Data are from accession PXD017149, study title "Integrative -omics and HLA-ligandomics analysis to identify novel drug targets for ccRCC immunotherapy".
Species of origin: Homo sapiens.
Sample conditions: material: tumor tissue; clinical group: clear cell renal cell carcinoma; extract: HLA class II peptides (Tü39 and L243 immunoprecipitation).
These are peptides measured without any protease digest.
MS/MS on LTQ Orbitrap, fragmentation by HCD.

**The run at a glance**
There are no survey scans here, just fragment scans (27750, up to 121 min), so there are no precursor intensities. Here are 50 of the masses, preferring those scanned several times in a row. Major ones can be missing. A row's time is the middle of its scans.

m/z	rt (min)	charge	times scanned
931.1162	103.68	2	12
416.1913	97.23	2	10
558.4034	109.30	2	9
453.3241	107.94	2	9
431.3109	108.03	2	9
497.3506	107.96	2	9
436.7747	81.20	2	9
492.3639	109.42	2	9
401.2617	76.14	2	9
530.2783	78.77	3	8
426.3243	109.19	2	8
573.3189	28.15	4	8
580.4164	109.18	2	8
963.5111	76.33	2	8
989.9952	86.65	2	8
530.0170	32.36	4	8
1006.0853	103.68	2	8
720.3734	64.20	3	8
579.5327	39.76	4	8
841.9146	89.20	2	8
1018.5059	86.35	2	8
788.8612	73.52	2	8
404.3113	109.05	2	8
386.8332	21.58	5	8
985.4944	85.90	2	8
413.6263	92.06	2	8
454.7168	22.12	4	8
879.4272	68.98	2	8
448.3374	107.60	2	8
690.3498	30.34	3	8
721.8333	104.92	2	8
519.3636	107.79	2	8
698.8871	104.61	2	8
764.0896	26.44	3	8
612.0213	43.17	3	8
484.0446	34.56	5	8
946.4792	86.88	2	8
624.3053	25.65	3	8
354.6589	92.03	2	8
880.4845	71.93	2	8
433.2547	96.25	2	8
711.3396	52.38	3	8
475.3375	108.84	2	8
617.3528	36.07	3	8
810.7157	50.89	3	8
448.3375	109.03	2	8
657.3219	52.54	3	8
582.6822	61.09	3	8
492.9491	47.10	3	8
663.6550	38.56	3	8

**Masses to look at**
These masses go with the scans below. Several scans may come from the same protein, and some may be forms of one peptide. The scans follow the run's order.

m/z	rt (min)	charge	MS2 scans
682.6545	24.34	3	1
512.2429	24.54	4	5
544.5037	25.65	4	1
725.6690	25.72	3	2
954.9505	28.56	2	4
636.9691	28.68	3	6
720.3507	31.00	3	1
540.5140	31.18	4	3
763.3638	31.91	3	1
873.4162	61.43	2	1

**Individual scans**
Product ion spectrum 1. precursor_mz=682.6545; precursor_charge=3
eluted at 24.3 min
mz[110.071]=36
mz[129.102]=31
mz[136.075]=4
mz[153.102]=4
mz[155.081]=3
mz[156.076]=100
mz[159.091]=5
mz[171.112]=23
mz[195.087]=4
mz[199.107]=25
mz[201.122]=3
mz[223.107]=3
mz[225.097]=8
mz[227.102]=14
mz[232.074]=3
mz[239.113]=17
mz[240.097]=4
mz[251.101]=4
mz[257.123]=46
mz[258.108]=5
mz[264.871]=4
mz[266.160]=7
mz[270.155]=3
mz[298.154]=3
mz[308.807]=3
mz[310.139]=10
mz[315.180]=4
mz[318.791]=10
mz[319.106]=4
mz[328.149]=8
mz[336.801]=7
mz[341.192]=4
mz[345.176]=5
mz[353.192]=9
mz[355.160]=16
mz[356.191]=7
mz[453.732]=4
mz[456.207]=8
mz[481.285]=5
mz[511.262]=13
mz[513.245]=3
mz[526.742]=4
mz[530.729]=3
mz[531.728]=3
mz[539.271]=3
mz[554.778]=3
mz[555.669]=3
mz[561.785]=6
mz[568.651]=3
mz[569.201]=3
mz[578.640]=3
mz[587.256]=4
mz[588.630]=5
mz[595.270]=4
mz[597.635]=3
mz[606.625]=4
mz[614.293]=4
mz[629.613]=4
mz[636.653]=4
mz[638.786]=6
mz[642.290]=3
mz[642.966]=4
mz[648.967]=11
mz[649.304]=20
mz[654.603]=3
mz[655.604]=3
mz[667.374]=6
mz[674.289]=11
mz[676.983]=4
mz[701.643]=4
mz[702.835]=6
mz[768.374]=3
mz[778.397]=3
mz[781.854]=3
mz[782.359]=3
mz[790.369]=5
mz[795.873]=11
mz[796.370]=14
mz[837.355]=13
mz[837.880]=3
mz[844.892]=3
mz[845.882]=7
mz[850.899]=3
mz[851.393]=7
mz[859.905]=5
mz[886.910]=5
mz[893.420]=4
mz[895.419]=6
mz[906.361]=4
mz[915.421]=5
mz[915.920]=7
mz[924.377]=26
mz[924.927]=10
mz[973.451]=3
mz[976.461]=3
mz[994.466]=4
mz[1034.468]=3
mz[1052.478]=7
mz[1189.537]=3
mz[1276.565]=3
Marked peaks:
ion	m/z
y1	156.076
y2	257.123
immonium H	110.071
y8	924.377
b2	199.107
a2	171.112
y16+++ M+1	649.304
y2-H2O	239.113
int PEQ	355.160
y13++ M+1	796.370
int PE	227.102
y7	837.355
y13++	795.873
y16+++	648.967
y6	674.289
b3-H2O	310.139
int KSH	353.192
b3	328.149
int SH	225.097
b4	456.207
int HK	266.160
y9	1052.478
b14++	845.882
y14-NH3++	851.393
y3	356.191
y15-H2O++ M+1	915.920
b9++	561.785
b15++	895.419
y12++	702.835
y11++	638.786
immonium W	159.091
y15-H2O++	915.421
y14++	859.905
int EQ	258.108
int KSHK	481.285
b15-NH3++	886.910
precursor-NH3+++	676.983
int SCQ	319.106
int WK	315.180
y9++	526.742
int EQ-H2O	240.097
y10++	595.270
y5	587.256
immonium Y	136.075
a5	614.293
b8	994.466
int SY	251.101
int SY-CO	223.107
y11	1276.565
y14-H2O++	850.899
b5	642.290
int WKSH	539.271
y10	1189.537
b13++ M+1	782.359
b8-H2O	976.461
b13++	781.854
int CQ	232.074
y9-H2O	1034.468
int VT	201.122
Possible sequences:
* TPEQWKSHKSYSCQVTH (prob. 99%)

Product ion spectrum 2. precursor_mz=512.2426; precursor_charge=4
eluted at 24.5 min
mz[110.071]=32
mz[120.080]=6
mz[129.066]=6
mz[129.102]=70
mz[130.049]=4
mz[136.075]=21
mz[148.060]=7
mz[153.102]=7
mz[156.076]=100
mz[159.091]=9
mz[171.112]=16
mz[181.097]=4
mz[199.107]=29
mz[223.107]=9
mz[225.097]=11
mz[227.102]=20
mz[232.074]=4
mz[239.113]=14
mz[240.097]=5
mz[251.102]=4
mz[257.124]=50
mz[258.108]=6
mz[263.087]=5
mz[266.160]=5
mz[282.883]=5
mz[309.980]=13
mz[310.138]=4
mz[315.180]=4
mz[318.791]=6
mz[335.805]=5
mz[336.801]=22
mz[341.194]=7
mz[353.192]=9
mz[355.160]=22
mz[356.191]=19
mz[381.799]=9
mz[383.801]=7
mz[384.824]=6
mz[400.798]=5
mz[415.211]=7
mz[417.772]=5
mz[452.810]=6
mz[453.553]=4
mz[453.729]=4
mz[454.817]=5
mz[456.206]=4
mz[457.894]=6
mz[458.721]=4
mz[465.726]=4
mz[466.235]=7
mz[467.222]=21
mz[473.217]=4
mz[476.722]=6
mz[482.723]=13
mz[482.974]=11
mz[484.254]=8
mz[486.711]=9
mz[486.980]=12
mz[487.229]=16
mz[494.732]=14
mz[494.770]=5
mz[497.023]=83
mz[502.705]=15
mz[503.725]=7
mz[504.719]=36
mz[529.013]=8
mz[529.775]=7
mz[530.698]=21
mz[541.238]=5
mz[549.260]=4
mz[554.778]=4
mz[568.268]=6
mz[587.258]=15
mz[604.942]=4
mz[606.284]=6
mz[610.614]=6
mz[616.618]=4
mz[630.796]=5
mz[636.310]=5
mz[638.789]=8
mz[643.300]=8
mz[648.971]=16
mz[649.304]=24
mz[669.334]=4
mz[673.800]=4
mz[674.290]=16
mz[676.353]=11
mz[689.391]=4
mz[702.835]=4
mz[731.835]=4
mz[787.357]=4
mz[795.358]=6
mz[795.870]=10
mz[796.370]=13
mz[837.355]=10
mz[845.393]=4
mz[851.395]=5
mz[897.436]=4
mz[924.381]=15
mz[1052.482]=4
Same neutral mass as scan 1, at another charge and at about the same time. The peaks in common include that scan's y6, y7, y8, y9, y11++, y12++, y13++ and y16+++.
Marked peaks:
ion	m/z
y1	156.076
y2	257.124
immonium H	110.071
b2	199.107
y16+++ M+1	649.304
int PEQ	355.160
y4-NH3	467.222
immonium Y	136.075
y3	356.191
y6	674.290
a2	171.112
y16+++	648.971
b12+++	487.229
y8	924.381
y5	587.258
y2-H2O	239.113
y13++ M+1	796.370
y16++++	486.980
y13++	795.870
y7	837.355
immonium W	159.091
int KSH	353.192
y4	484.254
y11++	638.789
y4-H2O	466.235
y2++	129.066
y14-NH3++	851.395
int PEQW	541.238
y9	1052.482
b3-H2O	310.138
y12++	702.835
b4	456.206
y13-NH3++	787.357
int PEQWK	669.334
y15+++	616.618
b2-H2O	181.097
Possible sequences:
* TPEQWKSHKSYSCQVTH (prob. 99%)

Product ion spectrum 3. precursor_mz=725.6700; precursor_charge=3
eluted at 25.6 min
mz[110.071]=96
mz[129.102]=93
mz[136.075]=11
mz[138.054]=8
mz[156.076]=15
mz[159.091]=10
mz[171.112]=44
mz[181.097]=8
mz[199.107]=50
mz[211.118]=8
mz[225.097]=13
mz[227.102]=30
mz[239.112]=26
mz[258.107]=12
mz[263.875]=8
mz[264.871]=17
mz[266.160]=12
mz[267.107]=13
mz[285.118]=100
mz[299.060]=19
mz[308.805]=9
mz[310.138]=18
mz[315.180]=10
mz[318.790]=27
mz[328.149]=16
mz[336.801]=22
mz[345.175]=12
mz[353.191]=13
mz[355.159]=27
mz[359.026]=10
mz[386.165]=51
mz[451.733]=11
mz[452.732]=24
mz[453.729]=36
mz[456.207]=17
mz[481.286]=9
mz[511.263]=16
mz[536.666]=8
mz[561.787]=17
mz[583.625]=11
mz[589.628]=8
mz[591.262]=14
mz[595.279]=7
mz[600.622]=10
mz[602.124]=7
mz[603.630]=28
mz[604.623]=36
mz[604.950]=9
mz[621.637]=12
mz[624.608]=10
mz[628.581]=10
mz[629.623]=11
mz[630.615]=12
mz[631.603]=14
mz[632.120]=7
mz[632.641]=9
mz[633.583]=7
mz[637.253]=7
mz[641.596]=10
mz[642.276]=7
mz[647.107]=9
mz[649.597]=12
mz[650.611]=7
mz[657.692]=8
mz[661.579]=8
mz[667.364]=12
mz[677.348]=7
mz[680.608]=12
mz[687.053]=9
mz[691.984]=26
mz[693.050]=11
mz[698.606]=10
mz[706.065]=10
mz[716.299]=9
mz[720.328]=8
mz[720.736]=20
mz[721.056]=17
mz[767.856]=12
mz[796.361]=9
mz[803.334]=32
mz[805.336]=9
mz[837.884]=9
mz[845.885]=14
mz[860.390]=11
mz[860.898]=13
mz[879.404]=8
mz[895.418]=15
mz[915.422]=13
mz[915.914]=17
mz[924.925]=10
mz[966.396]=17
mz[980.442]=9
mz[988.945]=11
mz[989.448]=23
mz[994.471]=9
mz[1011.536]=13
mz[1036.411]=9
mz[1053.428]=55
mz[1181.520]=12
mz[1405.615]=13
Against scan 1, this peptide measures about 129.05 Da heavier. Recurring here: scan 1's b2, b3, b4, b8, b9++, b14++ and b15++. Moved by the same mass: scan 1's y1 to 285.118 (y2 here), y2 to 386.165 (y3 here), y5 to 716.299 (y6 here), y6 to 803.334 (y7 here), y7 to 966.396 (y8 here).
Marked peaks:
ion	m/z
y2	285.118
immonium H	110.071
y9	1053.428
y3	386.165
b2	199.107
a2	171.112
y7	803.334
int PE	227.102
int PEQ	355.159
int TH	239.112
y17+++	691.984
y16++ M+1	989.448
b3-H2O	310.138
b4	456.207
y15-NH3++	915.914
b9++	561.787
y8	966.396
b3	328.149
b15++	895.418
b14++	845.885
y10++	591.262
y2-H2O	267.107
y14++ M+1	860.898
int KSH	353.191
y12	1405.615
y15-H2O++	915.422
int SH	225.097
y10	1181.520
int EQ	258.107
int HK	266.160
immonium Y	136.075
y16++	988.945
y14++	860.390
immonium W	159.091
int WK	315.180
y6	716.299
y16-NH3++	980.442
int KSHK	481.286
b8	994.471
y9-NH3	1036.411
b2-H2O	181.097
int TH-CO	211.118
y5-H2O	595.279
Possible sequences:
* TPEQWKSHKSYSCQVTHE (prob. 99%)

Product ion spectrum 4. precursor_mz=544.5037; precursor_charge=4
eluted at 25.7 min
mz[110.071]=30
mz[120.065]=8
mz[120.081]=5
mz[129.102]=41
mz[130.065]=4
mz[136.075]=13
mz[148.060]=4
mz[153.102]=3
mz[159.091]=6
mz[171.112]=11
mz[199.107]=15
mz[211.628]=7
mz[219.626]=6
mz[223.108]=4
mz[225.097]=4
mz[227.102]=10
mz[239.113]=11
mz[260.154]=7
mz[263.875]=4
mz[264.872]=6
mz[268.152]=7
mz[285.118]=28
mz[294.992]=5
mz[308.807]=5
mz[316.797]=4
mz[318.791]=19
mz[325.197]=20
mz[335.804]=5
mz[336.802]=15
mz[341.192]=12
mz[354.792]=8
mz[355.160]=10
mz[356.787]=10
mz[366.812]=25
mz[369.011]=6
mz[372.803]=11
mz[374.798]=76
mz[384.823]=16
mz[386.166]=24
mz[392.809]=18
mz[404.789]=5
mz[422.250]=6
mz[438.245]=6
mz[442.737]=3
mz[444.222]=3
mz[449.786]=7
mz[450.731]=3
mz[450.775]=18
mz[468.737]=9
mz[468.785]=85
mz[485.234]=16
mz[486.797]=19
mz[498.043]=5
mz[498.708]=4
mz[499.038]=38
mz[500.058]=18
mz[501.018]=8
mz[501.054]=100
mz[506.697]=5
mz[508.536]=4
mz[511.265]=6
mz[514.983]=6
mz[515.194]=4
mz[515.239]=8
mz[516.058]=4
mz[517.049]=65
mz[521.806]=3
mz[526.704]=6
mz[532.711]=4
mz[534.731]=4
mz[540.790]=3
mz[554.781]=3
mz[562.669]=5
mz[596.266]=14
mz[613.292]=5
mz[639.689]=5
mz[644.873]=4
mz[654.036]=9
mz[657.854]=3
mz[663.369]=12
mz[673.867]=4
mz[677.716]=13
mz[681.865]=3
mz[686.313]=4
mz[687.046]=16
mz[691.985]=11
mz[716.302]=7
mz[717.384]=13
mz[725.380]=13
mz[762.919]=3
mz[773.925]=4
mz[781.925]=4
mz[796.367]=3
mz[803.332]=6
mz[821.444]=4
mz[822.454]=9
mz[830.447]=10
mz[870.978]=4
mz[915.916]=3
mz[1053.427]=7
The same neutral mass as scan 3, at another charge and at about the same time. Shared peaks include scan 3's b2, y2, y3, y6, y7, y9 and y17+++.
Marked peaks:
ion	m/z
immonium H	110.071
y2	285.118
y3	386.166
y4	485.234
b2	199.107
y5-NH3	596.266
immonium Y	136.075
a2	171.112
y17+++	691.985
y9	1053.427
y6	716.302
y7	803.332
immonium W	159.091
y5	613.292
y1	148.060
y15-NH3++	915.916
Possible sequences:
* TPEQWKSHKSYSCQVTHE (prob. 99%)

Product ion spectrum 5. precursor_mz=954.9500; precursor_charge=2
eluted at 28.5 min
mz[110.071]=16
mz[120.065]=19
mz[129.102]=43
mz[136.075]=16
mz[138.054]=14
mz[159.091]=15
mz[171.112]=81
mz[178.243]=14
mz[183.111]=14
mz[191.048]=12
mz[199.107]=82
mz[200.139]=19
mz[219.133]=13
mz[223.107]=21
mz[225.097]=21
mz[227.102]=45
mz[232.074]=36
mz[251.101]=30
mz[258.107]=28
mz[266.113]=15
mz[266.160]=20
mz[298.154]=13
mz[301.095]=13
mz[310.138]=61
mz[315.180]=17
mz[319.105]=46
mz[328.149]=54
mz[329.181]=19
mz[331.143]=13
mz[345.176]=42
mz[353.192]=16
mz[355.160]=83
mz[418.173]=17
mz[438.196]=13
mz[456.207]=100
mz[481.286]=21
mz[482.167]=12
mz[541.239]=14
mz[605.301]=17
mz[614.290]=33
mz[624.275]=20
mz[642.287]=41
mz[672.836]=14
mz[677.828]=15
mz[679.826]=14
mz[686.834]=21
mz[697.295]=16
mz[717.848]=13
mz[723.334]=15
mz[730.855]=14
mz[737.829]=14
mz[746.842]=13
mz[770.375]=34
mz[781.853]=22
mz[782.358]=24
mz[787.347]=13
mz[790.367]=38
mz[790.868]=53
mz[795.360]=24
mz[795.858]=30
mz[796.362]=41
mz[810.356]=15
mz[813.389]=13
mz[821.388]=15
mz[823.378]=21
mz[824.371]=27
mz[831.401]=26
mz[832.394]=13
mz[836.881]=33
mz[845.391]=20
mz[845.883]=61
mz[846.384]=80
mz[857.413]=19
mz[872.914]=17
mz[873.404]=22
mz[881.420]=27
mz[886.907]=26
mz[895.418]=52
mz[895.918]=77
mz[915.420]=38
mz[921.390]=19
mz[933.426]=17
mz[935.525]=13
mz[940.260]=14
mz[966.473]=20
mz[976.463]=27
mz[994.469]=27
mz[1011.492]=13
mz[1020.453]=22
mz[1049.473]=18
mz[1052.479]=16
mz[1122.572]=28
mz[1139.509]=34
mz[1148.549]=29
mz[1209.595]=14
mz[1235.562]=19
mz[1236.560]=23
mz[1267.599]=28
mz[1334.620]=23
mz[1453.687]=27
Relative to scan 2, this peptide measures about 137.06 Da lighter. Recurring here: that scan's b2 and b4. Shifted by that mass: scan 2's y2 to 120.065 (y1 here), y3 to 219.133 (y2 here), y9 to 915.420 (y8 here).
Marked peaks:
ion	m/z
b4	456.207
int PEQ	355.160
b2	199.107
a2	171.112
b14++ M+1	846.384
b15++ M+1	895.918
b14++	845.883
b3-H2O	310.138
b3	328.149
b15++	895.418
int SCQ	319.105
int PE	227.102
b5	642.287
y8	915.420
int CQ	232.074
y10	1139.509
b6	770.375
a5	614.290
b14-H2O++	836.881
int SY	251.101
int EQ	258.107
b9	1122.572
y11	1267.599
b8	994.469
y12	1453.687
b8-H2O	976.463
b15-NH3++	886.907
b13++ M+1	782.358
b13++	781.853
int KSHK	481.286
b11++	686.834
int SY-CO	223.107
int SH	225.097
a8	966.473
int HK	266.160
b5-H2O	624.275
y3-H2O	329.181
y1	120.065
b7	857.413
int WK	315.180
int SCQV	418.173
b10++	605.301
immonium H	110.071
immonium Y	136.075
int KSH	353.192
y9	1052.479
immonium W	159.091
b11-H2O++	677.828
b10	1209.595
int PEQW	541.239
y2	219.133
b4-H2O	438.196
int CQV	331.143
int SCQ-H2O	301.095
int SC	191.048
int YSCQ	482.167
Possible sequences:
* TPEQWKSHKSYSCQVT (prob. 99%)

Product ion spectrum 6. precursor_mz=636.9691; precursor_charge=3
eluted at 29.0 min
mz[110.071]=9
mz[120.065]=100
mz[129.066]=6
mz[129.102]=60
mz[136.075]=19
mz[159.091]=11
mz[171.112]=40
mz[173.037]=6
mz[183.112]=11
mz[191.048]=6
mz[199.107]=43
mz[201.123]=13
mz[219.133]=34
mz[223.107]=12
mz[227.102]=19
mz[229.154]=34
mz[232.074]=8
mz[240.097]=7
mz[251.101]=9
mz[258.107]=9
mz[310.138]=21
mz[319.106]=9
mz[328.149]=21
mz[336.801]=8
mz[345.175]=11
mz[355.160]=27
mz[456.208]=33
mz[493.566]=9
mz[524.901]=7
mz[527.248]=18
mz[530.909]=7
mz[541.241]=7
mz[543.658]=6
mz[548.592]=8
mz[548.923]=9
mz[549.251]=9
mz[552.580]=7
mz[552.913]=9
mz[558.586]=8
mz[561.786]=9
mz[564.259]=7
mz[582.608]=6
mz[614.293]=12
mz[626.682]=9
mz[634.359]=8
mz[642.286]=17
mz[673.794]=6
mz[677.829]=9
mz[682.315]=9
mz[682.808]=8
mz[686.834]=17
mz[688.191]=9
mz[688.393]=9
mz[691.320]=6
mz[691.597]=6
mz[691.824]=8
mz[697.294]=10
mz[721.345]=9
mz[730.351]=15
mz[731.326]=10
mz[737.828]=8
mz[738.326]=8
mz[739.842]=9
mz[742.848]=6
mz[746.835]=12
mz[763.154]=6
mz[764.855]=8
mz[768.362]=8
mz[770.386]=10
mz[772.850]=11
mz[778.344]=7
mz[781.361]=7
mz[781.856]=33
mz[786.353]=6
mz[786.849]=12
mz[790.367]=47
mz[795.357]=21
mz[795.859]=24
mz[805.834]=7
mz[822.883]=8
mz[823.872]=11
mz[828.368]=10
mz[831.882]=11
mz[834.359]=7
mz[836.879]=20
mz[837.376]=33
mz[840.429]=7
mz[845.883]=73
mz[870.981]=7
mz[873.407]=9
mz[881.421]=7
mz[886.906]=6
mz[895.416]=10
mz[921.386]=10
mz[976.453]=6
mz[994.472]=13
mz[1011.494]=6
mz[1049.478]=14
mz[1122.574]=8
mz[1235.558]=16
The same neutral mass as scan 5, at another charge. Shared peaks include scan 5's b8, b9, b11++, b13++, b14++, b15++, y1 and y2.
Marked peaks:
ion	m/z
y1	120.065
b14++	845.883
b2	199.107
a2	171.112
y2	219.133
b13++	781.856
b4	456.208
b14-NH3++	837.376
int PEQ	355.160
b3-H2O	310.138
b3	328.149
b14-H2O++	836.879
immonium Y	136.075
int PE	227.102
b11++	686.834
b5	642.286
b12++	730.351
y2-H2O	201.123
b8	994.472
int SY-CO	223.107
a5	614.293
immonium W	159.091
b13-H2O++	772.850
b15++	895.416
b6	770.386
int SY	251.101
immonium H	110.071
b11-H2O++	677.829
int EQ	258.107
int SCQ	319.106
b12-H2O++	721.345
b9++	561.786
int CQ	232.074
b9	1122.574
int EQ-H2O	240.097
int PEQW	541.241
int SC	191.048
int SC-H2O	173.037
b15-NH3++	886.906
b8-H2O	976.453
Possible sequences:
* TPEQWKSHKSYSCQVT (prob. 99%)

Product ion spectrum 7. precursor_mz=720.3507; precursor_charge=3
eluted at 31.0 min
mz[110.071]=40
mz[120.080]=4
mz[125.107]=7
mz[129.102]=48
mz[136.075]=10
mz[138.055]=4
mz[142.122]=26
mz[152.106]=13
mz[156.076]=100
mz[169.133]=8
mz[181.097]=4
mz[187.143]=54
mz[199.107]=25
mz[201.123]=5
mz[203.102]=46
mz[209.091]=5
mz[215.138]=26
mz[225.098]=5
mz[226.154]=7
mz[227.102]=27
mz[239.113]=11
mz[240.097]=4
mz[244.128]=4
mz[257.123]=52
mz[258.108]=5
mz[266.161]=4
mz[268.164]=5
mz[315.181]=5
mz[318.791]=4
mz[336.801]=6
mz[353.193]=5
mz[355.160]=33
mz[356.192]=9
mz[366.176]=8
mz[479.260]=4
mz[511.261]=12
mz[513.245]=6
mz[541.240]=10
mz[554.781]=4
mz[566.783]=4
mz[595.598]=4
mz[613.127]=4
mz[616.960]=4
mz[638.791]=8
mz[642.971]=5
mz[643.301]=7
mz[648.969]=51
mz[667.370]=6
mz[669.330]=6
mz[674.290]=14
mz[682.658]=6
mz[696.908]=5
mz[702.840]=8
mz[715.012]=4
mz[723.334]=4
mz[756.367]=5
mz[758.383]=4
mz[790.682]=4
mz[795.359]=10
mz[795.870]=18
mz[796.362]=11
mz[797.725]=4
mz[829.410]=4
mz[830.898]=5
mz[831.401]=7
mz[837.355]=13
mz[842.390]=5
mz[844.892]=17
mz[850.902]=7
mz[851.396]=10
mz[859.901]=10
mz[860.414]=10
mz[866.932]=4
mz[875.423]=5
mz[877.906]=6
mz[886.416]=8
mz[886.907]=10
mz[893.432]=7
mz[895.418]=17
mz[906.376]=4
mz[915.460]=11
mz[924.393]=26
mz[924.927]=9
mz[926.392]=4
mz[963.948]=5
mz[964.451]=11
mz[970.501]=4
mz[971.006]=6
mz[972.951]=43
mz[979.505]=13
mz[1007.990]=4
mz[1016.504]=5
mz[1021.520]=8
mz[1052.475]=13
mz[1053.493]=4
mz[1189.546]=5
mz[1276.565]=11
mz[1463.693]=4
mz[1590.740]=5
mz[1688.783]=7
Compared with scan 1, this peptide measures about 113.09 Da heavier. The peaks in common include scan 1's y9, y10, y11, y11++, y12++, y13++, y14++ and y16+++.
Marked peaks:
ion	m/z
y1	156.076
a2	187.143
y2	257.123
y16+++	648.969
y16++	972.951
immonium H	110.071
int PEQ	355.160
int PE	227.102
b2	215.138
y8	924.393
int TP	199.107
y13++	795.870
y6	674.290
y7	837.355
y9	1052.475
y2-H2O	239.113
y16-NH3++	964.451
y11	1276.565
y14-NH3++	851.396
immonium Y	136.075
y14++	859.901
int PEQW	541.240
y3	356.192
y11++	638.791
y12++	702.840
b15-H2O++	893.432
y14-H2O++	850.902
int PEQWK	669.330
y10	1189.546
y16-H2O++	963.948
int KSH	353.193
int SH	225.098
int PE-H2O	209.091
int PEQWKS	756.367
int WK	315.181
int EQ	258.108
int VT	201.123
y13	1590.740
int HK	266.161
b8	970.501
int TP-H2O	181.097
int EQ-H2O	240.097
y8-H2O	906.376
Possible sequences:
* LTPEQWKSHKSYSCQVTH (prob. 99%)

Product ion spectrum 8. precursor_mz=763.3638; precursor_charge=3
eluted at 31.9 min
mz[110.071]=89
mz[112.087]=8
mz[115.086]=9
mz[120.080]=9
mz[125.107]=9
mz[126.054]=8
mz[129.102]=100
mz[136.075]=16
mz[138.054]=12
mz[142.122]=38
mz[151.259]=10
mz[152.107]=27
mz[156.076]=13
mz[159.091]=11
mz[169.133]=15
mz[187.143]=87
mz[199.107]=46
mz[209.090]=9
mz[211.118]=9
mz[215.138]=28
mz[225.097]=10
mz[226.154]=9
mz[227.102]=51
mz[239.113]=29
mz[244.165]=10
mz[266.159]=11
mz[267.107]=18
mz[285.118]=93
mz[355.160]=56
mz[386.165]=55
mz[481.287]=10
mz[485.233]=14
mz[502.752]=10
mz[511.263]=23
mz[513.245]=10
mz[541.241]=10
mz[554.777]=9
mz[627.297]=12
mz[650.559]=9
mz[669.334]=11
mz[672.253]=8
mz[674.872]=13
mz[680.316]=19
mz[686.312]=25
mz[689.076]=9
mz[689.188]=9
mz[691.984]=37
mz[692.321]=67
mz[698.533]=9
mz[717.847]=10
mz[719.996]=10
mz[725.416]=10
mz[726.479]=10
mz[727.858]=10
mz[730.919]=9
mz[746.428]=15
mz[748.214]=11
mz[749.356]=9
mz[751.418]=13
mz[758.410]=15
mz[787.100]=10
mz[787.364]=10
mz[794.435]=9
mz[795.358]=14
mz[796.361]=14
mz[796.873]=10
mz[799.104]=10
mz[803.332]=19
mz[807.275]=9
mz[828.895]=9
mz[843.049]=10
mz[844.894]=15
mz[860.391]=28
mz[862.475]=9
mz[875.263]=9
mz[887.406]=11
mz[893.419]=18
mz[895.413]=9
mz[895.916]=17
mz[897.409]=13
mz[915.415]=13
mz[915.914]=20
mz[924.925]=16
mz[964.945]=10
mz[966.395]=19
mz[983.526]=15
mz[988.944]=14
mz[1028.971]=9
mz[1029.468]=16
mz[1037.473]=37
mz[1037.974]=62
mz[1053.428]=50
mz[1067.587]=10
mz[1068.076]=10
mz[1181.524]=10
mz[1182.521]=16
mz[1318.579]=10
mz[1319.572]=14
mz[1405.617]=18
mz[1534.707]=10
Compared with scan 3, this peptide measures about 113.08 Da heavier. The peaks in common include that scan's y7, y8, y9, y10, y12, y14++, y16++ and y17+++.
Marked peaks:
ion	m/z
y2	285.118
immonium H	110.071
a2	187.143
y17+++ M+1	692.321
y17++ M+1	1037.974
int PEQ	355.160
y3	386.165
y9	1053.428
y17++	1037.473
y17+++	691.984
y14++	860.391
b2	215.138
y15-NH3++	915.914
y7	803.332
y8	966.395
b15-H2O++	893.419
y2-H2O	267.107
y12	1405.617
immonium Y	136.075
y16++	988.944
y11 M+1	1319.572
y4	485.233
y15-H2O++	915.415
immonium W	159.091
int PEQWK	669.334
int PEQW	541.241
y11	1318.579
int KSHK	481.287
y10	1181.524
Possible sequences:
* LTPEQWKSHKSYSCQVTHE (prob. 99%)

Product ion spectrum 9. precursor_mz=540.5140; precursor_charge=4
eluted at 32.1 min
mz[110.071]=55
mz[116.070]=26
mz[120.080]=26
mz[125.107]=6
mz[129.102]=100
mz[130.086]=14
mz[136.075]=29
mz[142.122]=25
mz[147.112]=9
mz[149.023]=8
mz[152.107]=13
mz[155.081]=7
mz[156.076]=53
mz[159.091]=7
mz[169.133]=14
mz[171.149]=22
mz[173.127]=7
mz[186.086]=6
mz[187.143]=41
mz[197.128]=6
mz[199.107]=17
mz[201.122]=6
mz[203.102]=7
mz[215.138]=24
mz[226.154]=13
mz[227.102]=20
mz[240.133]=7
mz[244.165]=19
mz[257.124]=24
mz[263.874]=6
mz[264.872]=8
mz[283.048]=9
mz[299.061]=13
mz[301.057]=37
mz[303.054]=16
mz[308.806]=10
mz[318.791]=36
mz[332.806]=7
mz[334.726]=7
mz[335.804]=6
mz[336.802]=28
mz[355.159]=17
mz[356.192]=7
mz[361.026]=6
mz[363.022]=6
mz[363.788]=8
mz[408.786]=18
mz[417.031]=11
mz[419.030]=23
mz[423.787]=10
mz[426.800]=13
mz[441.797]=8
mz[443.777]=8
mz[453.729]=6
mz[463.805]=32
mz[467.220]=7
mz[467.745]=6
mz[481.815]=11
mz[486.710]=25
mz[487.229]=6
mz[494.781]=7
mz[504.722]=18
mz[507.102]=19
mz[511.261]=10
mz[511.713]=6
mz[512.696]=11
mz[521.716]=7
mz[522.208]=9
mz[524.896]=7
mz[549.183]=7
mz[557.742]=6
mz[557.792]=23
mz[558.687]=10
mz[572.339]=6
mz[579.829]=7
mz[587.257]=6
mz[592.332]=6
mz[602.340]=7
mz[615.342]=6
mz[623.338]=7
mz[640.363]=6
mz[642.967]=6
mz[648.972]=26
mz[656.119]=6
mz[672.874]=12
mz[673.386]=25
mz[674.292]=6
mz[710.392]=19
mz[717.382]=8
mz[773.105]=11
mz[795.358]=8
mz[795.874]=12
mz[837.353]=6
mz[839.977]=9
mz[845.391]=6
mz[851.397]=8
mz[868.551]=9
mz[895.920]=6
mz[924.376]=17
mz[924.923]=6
The same neutral mass as scan 7, in a different charge state. The peaks in common include that scan's y1, y2, y3, y6, y7, y8, y13++ and y16+++.
Marked peaks:
ion	m/z
immonium H	110.071
y1	156.076
a2	187.143
immonium Y	136.075
y16+++	648.972
b2	215.138
y2	257.124
int PEQ	355.159
y8	924.376
y13++	795.874
y14-NH3++	851.397
y3	356.192
immonium W	159.091
y4-NH3	467.220
y7	837.353
y6	674.292
y5	587.257
b2-H2O	197.128
Possible sequences:
* LTPEQWKSHKSYSCQVTH (prob. 99%)

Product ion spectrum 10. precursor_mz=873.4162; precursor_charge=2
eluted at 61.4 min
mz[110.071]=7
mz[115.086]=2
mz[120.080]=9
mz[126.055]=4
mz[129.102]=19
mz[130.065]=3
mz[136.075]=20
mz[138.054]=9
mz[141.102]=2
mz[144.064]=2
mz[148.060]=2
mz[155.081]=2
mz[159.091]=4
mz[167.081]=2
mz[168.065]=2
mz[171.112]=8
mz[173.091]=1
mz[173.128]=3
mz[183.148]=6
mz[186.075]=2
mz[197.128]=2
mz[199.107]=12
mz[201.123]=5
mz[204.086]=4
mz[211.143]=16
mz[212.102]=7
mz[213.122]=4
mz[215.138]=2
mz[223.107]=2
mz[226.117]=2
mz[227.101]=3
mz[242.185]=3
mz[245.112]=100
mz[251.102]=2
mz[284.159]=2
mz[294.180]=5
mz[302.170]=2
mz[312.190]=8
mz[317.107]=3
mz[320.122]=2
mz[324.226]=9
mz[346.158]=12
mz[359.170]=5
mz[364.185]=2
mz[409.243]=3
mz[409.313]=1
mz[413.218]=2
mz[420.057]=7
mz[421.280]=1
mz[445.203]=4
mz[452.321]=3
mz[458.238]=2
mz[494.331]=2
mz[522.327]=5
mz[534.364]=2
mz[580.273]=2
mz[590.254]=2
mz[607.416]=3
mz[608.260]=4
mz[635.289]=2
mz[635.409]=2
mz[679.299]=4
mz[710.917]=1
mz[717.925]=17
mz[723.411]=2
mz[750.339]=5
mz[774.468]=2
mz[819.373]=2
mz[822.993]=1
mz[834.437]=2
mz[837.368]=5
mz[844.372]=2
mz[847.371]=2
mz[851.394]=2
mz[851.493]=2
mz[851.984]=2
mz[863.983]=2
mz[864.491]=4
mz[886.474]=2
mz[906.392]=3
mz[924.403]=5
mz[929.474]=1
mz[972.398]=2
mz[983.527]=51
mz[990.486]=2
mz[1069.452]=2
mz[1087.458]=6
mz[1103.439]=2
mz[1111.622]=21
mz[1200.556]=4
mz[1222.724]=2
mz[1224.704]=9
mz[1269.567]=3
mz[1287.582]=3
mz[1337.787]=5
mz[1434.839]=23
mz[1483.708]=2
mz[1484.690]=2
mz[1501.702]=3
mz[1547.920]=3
Marked peaks: no assignments
Possible sequences: no confident match
Several fragments fit a peptide of similar m/z: TPLPLIKPYSGPRLPP, charge 2, m/z 873.52; its peaks: b2 199.107, y2 213.122, b3 312.190, b4 409.243, b5 522.327, b6 635.409, y7 723.411, y8 886.474, y9 983.527, y10 1111.622, y11 1224.704, y12 1337.787, y13 1434.839

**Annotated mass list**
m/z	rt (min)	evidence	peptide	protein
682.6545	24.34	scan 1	TPEQWKSHKSYSCQVTH	IGLC3
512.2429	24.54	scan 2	TPEQWKSHKSYSCQVTH	IGLC3
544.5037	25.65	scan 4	TPEQWKSHKSYSCQVTHE	IGLC3
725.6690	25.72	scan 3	TPEQWKSHKSYSCQVTHE	IGLC3
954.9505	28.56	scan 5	TPEQWKSHKSYSCQVT	IGLC3
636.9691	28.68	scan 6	TPEQWKSHKSYSCQVT	IGLC3
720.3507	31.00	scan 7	LTPEQWKSHKSYSCQVTH	IGLC3
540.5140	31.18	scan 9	LTPEQWKSHKSYSCQVTH	IGLC3
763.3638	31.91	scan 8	LTPEQWKSHKSYSCQVTHE	IGLC3
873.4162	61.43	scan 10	unlabelled	-

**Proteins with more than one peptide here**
- Scans 1, 2, 3, 4, 5, 6, 7, 8 and 9: 5 peptides of Immunoglobulin lambda constant 3 (IGLC3, P0DOY3). These scans cover residues 74-92 of its 106 residues.